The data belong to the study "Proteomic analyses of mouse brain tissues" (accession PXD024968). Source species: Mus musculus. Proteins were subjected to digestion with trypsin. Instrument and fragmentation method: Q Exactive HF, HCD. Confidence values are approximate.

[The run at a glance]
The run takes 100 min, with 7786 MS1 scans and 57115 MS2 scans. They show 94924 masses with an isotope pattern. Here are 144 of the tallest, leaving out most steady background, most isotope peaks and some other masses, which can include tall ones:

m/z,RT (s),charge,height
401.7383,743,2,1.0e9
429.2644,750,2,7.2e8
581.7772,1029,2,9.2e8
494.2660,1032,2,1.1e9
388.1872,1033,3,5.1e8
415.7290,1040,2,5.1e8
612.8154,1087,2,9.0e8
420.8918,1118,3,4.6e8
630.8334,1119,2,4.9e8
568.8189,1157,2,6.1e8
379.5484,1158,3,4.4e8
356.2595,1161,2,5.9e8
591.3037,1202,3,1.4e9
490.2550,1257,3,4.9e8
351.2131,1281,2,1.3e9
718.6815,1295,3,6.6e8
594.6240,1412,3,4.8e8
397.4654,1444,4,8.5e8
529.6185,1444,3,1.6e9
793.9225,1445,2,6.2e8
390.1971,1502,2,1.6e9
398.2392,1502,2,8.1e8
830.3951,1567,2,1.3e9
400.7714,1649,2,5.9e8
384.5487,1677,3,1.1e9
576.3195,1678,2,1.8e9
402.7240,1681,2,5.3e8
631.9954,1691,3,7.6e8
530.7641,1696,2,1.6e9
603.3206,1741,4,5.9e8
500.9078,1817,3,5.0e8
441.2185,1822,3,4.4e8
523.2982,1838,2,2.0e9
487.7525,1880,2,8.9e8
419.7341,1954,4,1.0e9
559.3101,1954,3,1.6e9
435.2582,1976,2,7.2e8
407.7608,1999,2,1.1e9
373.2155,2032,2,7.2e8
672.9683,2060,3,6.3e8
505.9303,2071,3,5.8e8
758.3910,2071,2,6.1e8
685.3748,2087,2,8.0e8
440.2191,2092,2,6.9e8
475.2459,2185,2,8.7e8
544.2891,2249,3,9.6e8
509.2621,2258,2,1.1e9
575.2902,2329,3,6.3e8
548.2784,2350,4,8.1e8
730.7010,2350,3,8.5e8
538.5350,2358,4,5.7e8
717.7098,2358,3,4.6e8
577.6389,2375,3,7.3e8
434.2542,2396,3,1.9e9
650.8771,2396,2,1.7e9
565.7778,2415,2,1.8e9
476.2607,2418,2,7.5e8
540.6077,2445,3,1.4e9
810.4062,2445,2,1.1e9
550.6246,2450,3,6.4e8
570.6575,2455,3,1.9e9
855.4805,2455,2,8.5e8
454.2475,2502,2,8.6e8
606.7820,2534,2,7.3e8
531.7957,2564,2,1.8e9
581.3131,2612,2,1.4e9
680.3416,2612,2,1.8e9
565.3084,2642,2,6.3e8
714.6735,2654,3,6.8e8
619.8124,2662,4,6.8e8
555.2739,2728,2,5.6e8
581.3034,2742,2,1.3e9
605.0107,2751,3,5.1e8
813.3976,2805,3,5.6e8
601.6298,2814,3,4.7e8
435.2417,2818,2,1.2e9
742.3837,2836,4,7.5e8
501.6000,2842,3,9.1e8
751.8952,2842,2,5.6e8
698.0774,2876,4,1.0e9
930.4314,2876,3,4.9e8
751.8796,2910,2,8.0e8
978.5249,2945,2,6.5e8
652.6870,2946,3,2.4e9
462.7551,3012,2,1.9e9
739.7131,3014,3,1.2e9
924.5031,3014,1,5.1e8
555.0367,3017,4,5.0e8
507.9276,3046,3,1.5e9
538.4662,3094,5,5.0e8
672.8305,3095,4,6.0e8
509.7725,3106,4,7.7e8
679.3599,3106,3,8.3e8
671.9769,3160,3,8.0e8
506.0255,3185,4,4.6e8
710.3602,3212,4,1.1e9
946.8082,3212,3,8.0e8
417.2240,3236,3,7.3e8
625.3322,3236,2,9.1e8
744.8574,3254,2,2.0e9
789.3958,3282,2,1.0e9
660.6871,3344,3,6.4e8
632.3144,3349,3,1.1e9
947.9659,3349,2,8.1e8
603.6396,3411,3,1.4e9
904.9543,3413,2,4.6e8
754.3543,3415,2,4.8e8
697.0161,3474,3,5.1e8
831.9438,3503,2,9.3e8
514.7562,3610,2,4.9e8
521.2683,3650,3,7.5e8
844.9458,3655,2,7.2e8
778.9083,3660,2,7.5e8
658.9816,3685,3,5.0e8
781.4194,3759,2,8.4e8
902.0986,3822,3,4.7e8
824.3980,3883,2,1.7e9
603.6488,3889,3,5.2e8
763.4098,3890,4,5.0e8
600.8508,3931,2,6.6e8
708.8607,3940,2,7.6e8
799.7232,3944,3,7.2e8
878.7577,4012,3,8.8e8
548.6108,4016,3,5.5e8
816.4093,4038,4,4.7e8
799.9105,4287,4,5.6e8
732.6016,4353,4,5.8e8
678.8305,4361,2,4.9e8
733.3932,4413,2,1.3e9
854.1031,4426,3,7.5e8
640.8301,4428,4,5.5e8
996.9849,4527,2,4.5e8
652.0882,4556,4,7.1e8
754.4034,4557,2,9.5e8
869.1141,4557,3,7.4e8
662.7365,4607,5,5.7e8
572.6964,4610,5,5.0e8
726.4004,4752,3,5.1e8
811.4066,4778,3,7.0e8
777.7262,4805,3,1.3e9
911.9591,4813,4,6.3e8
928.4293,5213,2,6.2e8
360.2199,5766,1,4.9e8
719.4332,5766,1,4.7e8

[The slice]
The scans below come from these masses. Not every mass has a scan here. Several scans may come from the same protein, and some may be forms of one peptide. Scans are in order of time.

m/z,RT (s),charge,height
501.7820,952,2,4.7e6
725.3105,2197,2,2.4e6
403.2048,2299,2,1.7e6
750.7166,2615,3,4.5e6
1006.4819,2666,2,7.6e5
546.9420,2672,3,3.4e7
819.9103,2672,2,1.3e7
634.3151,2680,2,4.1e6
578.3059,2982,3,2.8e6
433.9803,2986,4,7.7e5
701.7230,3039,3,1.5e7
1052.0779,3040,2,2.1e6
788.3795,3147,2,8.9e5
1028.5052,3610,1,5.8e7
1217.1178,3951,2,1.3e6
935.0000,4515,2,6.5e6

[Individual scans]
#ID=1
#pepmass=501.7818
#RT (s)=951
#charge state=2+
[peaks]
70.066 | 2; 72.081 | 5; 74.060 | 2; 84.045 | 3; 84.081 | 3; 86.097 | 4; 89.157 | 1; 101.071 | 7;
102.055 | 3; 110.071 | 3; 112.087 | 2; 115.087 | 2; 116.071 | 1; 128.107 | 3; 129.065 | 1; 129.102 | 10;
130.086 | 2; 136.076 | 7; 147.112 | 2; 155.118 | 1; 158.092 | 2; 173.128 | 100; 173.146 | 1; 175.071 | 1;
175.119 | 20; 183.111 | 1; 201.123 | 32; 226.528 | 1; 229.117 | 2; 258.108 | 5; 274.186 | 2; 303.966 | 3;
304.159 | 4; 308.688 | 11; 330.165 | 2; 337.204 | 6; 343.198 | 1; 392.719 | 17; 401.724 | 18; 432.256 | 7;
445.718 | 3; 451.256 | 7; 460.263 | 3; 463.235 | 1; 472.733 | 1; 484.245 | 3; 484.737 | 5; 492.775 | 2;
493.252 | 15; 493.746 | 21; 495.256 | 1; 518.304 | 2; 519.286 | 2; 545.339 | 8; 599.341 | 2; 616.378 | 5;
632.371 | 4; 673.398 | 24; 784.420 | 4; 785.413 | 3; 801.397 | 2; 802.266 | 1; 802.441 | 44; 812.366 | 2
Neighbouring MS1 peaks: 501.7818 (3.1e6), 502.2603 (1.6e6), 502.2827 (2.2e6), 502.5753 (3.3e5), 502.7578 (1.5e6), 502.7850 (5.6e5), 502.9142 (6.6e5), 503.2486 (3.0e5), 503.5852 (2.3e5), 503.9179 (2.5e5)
Top candidate: TVEGALKER - secure, 99%
Protein: MICOS complex subunit Mic60 (Immt, Q8CAQ8)
What each peak is:
a2	173.128
y7	802.441
b2	201.123
y6	673.398
y1	175.119
y7 2+	401.724
y7-H2O 2+	392.719
y4	545.339
y3	432.256
y8 2+	451.256
int(GA-CO)	101.071
y6 2+	337.204
immonium V	72.081
int(EGA)	258.108
y5	616.378
y2	304.159
immonium L/I	86.097
immonium K-NH3	84.081
y7-NH3	785.413
immonium E-H2O	84.045
immonium E	102.055
a1	74.060
b3	330.165
y1-NH3	158.092
int(VE)	229.117
parent-H2O 2+	492.775
immonium R-NH3	112.087
int(GA)	129.065
b2-H2O	183.111

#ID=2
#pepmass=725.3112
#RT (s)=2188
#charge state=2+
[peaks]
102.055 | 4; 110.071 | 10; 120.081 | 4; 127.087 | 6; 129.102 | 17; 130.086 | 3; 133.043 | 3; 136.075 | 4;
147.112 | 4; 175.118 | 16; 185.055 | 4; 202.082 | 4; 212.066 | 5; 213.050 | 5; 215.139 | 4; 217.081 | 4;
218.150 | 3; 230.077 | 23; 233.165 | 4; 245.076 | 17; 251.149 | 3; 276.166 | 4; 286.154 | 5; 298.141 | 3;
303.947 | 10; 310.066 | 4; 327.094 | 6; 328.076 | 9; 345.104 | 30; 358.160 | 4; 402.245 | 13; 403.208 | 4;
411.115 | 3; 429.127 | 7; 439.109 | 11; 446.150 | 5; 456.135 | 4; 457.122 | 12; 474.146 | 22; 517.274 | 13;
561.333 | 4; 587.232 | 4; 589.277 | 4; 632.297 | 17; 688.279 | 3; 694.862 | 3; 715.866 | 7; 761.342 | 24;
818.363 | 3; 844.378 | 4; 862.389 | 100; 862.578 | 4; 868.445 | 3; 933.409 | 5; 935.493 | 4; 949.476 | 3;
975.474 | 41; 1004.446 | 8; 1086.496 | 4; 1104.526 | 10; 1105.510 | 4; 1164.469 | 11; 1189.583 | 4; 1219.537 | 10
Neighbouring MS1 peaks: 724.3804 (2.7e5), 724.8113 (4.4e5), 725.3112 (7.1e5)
Top candidate: DNDEITEDDNIR selected as M+1 - probable, 90%
Protein: Titin (Ttn, A2ASS6)
What each peak is:
y7	862.389
y8	975.474
b3	345.104
y6	761.342
b2	230.077
b4	474.146
y5	632.297
int(DE)	245.076
y1	175.118
y4	517.274
y3	402.245
b4-NH3	457.122
y10	1219.537
y9	1104.526
b3-NH3	328.076
b3-H2O	327.094
a4	446.150
b2-H2O	212.066
b2-NH3	213.050
int(DEI)	358.160
y7-H2O	844.378
a2	202.082
int(DE-CO)	217.081
b4-H2O	456.135
int(IT)	215.139
y9-H2O	1086.496
immonium E	102.055
b5	587.232
b6	688.279

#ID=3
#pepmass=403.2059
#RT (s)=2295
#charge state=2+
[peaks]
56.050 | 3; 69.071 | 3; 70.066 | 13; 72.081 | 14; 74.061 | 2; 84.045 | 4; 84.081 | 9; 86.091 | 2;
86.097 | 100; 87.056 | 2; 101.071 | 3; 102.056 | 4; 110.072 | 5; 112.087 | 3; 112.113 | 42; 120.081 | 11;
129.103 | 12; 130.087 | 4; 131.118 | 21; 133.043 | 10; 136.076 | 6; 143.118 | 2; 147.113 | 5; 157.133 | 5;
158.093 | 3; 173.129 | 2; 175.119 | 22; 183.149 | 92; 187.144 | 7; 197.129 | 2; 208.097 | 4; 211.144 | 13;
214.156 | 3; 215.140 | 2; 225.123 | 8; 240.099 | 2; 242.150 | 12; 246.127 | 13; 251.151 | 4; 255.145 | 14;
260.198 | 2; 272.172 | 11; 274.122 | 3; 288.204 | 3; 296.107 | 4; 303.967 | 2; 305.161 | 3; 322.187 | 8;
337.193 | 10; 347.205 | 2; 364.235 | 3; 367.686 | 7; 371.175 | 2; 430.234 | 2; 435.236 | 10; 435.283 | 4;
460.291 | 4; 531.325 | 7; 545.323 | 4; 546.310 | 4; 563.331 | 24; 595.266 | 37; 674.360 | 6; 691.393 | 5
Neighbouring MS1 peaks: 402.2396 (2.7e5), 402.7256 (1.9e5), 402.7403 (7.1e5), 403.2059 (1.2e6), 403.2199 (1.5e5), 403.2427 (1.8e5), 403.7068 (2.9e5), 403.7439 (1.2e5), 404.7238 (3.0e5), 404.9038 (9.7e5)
Top candidate: MAAPM[Oxidation]LR - probable, 90%; alternatively AAMPPYR - outside chance, 5%
Protein: Tyrosine--tRNA ligase, mitochondrial (Yars2, Q8BYL4) (or a close relative)
What each peak is, assuming the first:
immonium L/I	86.097
y1	175.119
immonium P	70.066
a3	246.127
y3	435.236
y6	674.360
y1-NH3	158.093
b3	274.122
immonium R-NH3	112.087
y2	288.204
b4	371.175

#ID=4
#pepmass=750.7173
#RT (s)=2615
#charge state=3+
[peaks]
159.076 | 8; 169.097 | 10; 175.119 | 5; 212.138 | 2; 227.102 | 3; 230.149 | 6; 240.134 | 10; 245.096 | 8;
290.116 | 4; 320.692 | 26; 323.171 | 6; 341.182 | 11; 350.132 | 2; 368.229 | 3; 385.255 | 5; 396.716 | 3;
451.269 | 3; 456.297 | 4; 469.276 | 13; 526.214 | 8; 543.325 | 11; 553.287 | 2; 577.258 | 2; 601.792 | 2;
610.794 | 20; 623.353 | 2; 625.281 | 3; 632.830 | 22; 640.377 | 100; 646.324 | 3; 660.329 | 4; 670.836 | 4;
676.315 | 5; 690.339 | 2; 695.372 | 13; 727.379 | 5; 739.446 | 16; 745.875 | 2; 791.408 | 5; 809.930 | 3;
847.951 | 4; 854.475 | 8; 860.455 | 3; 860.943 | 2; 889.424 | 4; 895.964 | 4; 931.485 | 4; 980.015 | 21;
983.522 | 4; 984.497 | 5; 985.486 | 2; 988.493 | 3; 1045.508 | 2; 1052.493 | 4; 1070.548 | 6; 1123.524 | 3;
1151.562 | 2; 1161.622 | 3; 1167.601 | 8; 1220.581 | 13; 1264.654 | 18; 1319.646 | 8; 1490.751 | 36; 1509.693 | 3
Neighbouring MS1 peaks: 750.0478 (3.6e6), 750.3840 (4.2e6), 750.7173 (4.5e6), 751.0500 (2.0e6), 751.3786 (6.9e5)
Top candidate: QERSLNWAPAEAPPLNTAQR selected as M+1 - outside chance, 35%; alternatively something else - favoured, 65%
Protein: PAX-interacting protein 1 (Paxip1, Q6NZQ4), if the peptide is right
What each peak is:
y12 2+	632.830
y12	1264.654
y11	1167.601
y1	175.119

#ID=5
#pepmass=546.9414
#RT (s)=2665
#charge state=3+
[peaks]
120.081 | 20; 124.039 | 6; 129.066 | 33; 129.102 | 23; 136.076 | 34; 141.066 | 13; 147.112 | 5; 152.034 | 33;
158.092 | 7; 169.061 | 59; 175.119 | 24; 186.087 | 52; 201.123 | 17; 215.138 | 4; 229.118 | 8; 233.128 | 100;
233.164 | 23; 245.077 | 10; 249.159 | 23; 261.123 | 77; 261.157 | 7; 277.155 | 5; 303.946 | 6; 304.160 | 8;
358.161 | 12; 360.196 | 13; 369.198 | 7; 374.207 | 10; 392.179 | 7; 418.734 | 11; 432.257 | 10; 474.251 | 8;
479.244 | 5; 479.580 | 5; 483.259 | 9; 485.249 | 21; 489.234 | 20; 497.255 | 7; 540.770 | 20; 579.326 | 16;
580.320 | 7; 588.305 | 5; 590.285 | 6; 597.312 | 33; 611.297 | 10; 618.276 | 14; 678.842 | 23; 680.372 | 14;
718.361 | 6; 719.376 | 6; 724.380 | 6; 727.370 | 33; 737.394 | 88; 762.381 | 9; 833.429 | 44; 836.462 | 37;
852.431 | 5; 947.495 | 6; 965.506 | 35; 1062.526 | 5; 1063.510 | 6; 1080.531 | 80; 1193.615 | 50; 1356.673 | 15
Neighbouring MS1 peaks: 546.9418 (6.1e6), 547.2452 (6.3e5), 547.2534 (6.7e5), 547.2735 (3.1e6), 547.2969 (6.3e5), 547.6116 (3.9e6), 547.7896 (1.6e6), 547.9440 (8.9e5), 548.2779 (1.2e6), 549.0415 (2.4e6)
Top candidate: GQPYIDEVGTFKER - secure, 99%
Protein: a variant or close relative of Myelin protein P0 (Mpz, P27573)
What each peak is:
int(PY-CO)	233.128
y6	737.394
y9	1080.531
int(PY)	261.123
b2-NH3	169.061
b2	186.087
y10	1193.615
y7	836.462
y8	965.506
immonium Y	136.076
y10 2+	597.312
y12 2+	727.370
y1	175.119
y11 2+	678.842
int(YI-CO)	249.159
y12 3+	485.249
y9 2+	540.770
immonium F	120.081
int(PYID)	489.234
int(ID-CO)	201.123
y4	579.326
y11	1356.673
int(PYIDE)	618.276
y5	680.372
y6-H2O 2+	360.196
int(IDE)	358.161
y7 2+	418.734
int(DE)	245.077
int(PYI)	374.207
y3	432.257
y8 2+	483.259
int(ID)	229.118
y2	304.160
y8-H2O 2+	474.251
y6 2+	369.198
a2	158.092
int(YID)	392.179
y8-H2O	947.495
y12-H2O 2+	718.361
y9-NH3	1063.510
int(YI)	277.155
y9-H2O	1062.526
y10-H2O 2+	588.305

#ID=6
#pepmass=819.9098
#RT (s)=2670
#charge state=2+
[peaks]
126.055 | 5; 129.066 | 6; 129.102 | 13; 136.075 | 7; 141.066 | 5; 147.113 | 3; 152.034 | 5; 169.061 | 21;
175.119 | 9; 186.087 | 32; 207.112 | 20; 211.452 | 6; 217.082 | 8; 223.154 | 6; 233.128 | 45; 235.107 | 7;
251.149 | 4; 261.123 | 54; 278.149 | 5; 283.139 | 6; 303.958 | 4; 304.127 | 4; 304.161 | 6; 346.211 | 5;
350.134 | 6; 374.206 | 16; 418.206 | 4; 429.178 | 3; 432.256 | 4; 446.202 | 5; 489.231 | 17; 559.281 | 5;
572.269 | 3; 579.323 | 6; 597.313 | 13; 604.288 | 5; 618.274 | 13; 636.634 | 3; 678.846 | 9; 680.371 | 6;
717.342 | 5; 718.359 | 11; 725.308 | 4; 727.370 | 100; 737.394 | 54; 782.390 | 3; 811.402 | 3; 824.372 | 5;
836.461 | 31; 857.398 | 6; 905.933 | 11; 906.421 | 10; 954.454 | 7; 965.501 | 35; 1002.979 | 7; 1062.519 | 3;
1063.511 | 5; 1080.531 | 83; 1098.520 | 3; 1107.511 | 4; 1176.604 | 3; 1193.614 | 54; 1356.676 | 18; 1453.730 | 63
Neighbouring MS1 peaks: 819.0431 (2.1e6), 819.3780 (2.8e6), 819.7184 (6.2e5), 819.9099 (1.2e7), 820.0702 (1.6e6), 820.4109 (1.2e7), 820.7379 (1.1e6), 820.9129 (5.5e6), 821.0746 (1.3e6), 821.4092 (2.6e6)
Same neutral mass as scan 5, at another charge and at about the same time. The peaks in common include that scan's y7, y8, y9, y10, y10 2+, y11, y11 2+ and y12 2+.
Top candidate: GQPYIDEVGTFKER - secure, 99%
Protein: a variant or close relative of Myelin protein P0 (Mpz, P27573)
What each peak is:
y12 2+	727.370
y9	1080.531
y12	1453.730
y10	1193.614
int(PY)	261.123
y6	737.394
int(PY-CO)	233.128
y8	965.501
b2	186.087
y7	836.461
b2-NH3	169.061
y11	1356.676
int(PYID)	489.231
int(PYI)	374.206
y10 2+	597.313
int(PYIDE)	618.274
y12-H2O 2+	718.359
y1	175.119
y11 2+	678.846
immonium Y	136.075
b3	283.139
y5	680.371
y4	579.323
y2	304.161
int(PYIDEV)	717.342
y9-NH3	1063.511
b4	446.202
y3	432.256
a4	418.206
parent-NH3 2+	811.402
y9-H2O	1062.519
y13-H2O 2+	782.390
b4-NH3	429.178

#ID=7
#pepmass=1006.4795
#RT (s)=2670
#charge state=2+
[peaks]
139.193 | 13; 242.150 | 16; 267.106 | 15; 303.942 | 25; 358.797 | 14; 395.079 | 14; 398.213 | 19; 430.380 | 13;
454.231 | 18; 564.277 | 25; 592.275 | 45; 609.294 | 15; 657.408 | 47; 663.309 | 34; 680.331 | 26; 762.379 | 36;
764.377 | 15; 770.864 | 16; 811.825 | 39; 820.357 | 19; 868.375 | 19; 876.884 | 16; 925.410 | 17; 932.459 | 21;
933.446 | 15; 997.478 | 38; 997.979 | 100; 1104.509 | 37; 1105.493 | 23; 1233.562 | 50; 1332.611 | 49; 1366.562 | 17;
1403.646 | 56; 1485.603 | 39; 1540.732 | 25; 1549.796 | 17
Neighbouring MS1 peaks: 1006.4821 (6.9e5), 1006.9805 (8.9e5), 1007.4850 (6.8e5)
Top candidate: QLTEHAVEGDC[Carbamidomethyl]DFHILK - secure, 99%
Protein: Alpha-2-HS-glycoprotein (Ahsg, P29699)
What each peak is:
parent-NH3 2+	997.979
y12	1403.646
y10	1233.562
y11	1332.611
y5	657.408
b5-NH3	592.275
b14-NH3 2+	811.825
b13-NH3	1485.603
parent-H2O 2+	997.478
y9	1104.509
b7-NH3	762.379
b6-NH3	663.309
b6	680.331
y13	1540.732
y7	932.459
b14 2+	820.357
b15-NH3 2+	868.375
b4-H2O	454.231
b2	242.150
y13 2+	770.864
b15 2+	876.884
b16 2+	933.446
b5	609.294
int(EH)	267.106

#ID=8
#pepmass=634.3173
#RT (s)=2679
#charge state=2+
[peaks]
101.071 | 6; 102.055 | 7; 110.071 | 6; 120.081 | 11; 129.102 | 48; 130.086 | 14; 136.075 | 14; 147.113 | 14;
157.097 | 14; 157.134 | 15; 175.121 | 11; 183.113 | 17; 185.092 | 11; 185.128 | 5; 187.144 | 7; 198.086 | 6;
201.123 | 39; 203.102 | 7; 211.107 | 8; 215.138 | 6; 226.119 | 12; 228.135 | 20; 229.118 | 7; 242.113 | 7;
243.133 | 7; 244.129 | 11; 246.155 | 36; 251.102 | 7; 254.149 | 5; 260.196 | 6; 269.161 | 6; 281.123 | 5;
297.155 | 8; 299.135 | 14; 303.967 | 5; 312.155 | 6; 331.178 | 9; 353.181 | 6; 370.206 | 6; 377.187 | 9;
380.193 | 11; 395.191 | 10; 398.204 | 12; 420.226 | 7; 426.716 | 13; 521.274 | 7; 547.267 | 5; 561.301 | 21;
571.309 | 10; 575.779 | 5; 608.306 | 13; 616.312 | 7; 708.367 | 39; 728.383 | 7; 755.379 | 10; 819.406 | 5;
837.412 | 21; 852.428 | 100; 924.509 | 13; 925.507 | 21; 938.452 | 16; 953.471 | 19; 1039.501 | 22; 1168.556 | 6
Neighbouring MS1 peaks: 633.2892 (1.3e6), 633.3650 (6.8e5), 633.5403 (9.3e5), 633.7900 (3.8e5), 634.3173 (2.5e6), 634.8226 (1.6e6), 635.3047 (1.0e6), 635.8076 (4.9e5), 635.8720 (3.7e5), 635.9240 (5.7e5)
Top candidate: VGSATPFSTC[Carbamidomethyl]LK - probable, 90%
Protein: Alpha-sarcoglycan (Sgca, P82350)
What each peak is:
y7	852.428
a2	129.102
y8	953.471
y1	147.113
b2	157.097
y1-NH3	130.086
y7 2+	426.716
y5	608.306
b3-H2O	226.119
b5-H2O	398.204
b3	244.129
immonium F	120.081
y6	755.379
b4-H2O	297.155
y3	420.226
y4	521.274
y2	260.196
y11	1168.556
y11-H2O 2+	575.779
y10-H2O 2+	547.267

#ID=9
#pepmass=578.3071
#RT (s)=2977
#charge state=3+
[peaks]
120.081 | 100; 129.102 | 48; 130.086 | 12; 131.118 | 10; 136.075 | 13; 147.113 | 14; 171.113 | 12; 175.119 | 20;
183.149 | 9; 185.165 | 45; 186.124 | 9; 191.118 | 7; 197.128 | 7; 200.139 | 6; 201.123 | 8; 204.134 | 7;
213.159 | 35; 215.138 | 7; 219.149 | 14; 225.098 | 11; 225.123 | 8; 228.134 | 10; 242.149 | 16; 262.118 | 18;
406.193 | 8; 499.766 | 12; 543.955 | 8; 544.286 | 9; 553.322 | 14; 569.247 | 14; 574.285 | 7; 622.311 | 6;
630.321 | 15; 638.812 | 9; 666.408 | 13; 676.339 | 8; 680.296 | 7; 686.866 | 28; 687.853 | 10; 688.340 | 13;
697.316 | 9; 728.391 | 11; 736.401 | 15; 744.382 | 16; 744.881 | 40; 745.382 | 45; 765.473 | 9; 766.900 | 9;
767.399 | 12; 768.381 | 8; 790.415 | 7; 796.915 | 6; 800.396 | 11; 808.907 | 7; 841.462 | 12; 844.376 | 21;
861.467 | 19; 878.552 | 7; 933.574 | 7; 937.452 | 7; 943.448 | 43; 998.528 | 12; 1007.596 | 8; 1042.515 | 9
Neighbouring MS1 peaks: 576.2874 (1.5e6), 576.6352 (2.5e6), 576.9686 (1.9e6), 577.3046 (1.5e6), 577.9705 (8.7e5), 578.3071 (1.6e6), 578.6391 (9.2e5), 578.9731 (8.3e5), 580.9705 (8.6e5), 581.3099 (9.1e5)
Top candidate: GGFVLNFHADTELGKK - probable, 90%
Protein: Junctophilin-1 (Jph1, Q9ET80)
What each peak is:
immonium F	120.081
y1-H2O	129.102
y12 2+	686.866
y8	861.467
b3	262.118
y13 2+	736.401
y11 2+	630.321
y1	147.113
y9	998.528
y9 2+	499.766
y1-NH3	130.086

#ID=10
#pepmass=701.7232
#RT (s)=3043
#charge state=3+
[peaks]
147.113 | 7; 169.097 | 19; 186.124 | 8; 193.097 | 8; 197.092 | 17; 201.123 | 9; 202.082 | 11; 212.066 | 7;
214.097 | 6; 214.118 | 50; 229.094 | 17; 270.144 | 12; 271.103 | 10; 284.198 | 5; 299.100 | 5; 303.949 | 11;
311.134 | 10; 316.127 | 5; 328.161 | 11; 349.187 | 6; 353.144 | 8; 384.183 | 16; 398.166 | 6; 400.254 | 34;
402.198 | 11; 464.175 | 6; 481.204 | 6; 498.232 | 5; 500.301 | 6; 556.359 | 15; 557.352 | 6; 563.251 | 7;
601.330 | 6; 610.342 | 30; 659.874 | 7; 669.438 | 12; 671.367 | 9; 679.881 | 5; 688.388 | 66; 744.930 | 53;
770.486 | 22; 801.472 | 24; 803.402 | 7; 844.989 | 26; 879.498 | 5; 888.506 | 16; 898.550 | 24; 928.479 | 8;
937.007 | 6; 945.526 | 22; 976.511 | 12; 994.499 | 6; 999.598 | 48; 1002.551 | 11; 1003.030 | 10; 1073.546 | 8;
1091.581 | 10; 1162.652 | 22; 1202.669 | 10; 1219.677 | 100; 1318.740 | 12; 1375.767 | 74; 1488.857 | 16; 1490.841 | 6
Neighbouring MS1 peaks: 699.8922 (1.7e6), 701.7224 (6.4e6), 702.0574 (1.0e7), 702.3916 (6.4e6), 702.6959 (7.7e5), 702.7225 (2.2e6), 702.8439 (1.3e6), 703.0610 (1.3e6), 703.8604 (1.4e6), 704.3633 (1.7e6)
Top candidate: VNNSSLIGVGYTQTLRPGVK - secure, 99%
Protein: Non-selective voltage-gated ion channel VDAC2 (Vdac2, Q60930)
What each peak is:
y11	1219.677
y13	1375.767
y13 2+	688.388
y14 2+	744.930
b2	214.118
y9	999.598
y4	400.254
y11 2+	610.342
y16 2+	844.989
y15 2+	801.472
y8	898.550
y7	770.486
y18 2+	945.526
y10	1162.652
int(NN)	229.094
b2-NH3	197.092
y17 2+	888.506
y14	1488.857
y5	556.359
y12	1318.740
y6	669.438
int(NS)	202.082
y19 2+	1002.551
int(NSSL)	402.198
b3	328.161
y11-NH3	1202.669
b3-NH3	311.134
int(SL)	201.123
a2	186.124
y1	147.113
y12 2+	659.874
y9 2+	500.301
y11-H2O 2+	601.330
y18-NH3 2+	937.007
b4-NH3	398.166
int(LIG)	284.198
y13-NH3 2+	679.881
int(NNS)	316.127
y17-H2O 2+	879.498

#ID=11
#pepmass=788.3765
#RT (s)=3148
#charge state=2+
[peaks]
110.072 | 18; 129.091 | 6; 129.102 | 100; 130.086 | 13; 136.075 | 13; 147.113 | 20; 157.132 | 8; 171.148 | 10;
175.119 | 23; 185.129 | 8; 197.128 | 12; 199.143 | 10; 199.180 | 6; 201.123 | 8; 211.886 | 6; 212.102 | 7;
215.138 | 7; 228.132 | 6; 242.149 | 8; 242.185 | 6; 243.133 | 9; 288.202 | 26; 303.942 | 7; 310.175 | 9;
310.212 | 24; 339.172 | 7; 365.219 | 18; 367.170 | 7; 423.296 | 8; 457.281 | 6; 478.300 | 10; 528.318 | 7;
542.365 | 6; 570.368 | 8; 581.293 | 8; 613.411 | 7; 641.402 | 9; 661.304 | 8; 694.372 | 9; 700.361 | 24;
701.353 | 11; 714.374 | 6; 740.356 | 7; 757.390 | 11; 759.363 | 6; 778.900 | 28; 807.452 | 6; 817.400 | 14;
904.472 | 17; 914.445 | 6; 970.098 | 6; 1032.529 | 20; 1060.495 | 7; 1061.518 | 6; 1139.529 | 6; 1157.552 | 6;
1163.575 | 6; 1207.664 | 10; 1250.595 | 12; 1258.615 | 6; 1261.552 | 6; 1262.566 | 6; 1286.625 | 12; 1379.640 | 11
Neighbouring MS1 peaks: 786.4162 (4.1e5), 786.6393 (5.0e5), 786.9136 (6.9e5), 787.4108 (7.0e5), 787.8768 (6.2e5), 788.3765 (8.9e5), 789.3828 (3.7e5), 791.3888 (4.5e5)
Top candidate: unknown

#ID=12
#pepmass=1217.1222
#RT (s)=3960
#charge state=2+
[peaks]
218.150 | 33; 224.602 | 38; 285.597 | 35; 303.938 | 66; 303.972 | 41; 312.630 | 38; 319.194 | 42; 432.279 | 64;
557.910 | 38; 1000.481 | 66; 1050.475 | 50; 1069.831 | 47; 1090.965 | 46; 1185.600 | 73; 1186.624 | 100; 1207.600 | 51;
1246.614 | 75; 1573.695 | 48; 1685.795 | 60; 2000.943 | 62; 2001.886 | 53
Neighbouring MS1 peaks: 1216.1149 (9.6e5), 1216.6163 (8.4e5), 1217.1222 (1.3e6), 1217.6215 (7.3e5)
Top candidate: YIEHNARTFNEPESVIARSAK selected as M+1 - uncertain, 45%; alternatively something else - uncertain, 55%
Protein: Bromodomain and WD repeat-containing protein 1 (Brwd1, Q921C3), if the peptide is right
What each peak is:
y11	1186.624
b10	1246.614
parent-H2O 2+	1207.600
y2	218.150

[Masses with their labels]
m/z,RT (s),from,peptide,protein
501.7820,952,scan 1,TVEGALKER,Immt
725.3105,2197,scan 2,DNDEITEDDNIR selected as M+1,Ttn
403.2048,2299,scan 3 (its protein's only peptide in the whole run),MAAPM[Oxidation]LR,Yars2 (or a close relative) (rests on one peptide)
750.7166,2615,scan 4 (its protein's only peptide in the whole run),QERSLNWAPAEAPPLNTAQR selected as M+1 (only a guess),"Paxip1, if the peptide is right (rests on one peptide)"
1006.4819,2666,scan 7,QLTEHAVEGDC[Carbamidomethyl]DFHILK,Ahsg
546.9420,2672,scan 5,GQPYIDEVGTFKER,a variant or close relative of Mpz
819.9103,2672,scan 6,GQPYIDEVGTFKER,a variant or close relative of Mpz
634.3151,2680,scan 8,VGSATPFSTC[Carbamidomethyl]LK,Sgca
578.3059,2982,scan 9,GGFVLNFHADTELGKK,Jph1
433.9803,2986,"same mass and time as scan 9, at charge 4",GGFVLNFHADTELGKK,Jph1
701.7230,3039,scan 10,VNNSSLIGVGYTQTLRPGVK,Vdac2
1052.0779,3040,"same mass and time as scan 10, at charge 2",VNNSSLIGVGYTQTLRPGVK,Vdac2
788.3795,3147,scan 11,unlabelled,-
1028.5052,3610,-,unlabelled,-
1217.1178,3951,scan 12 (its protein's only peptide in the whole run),YIEHNARTFNEPESVIARSAK selected as M+1 (only a guess),"Brwd1, if the peptide is right (rests on one peptide)"
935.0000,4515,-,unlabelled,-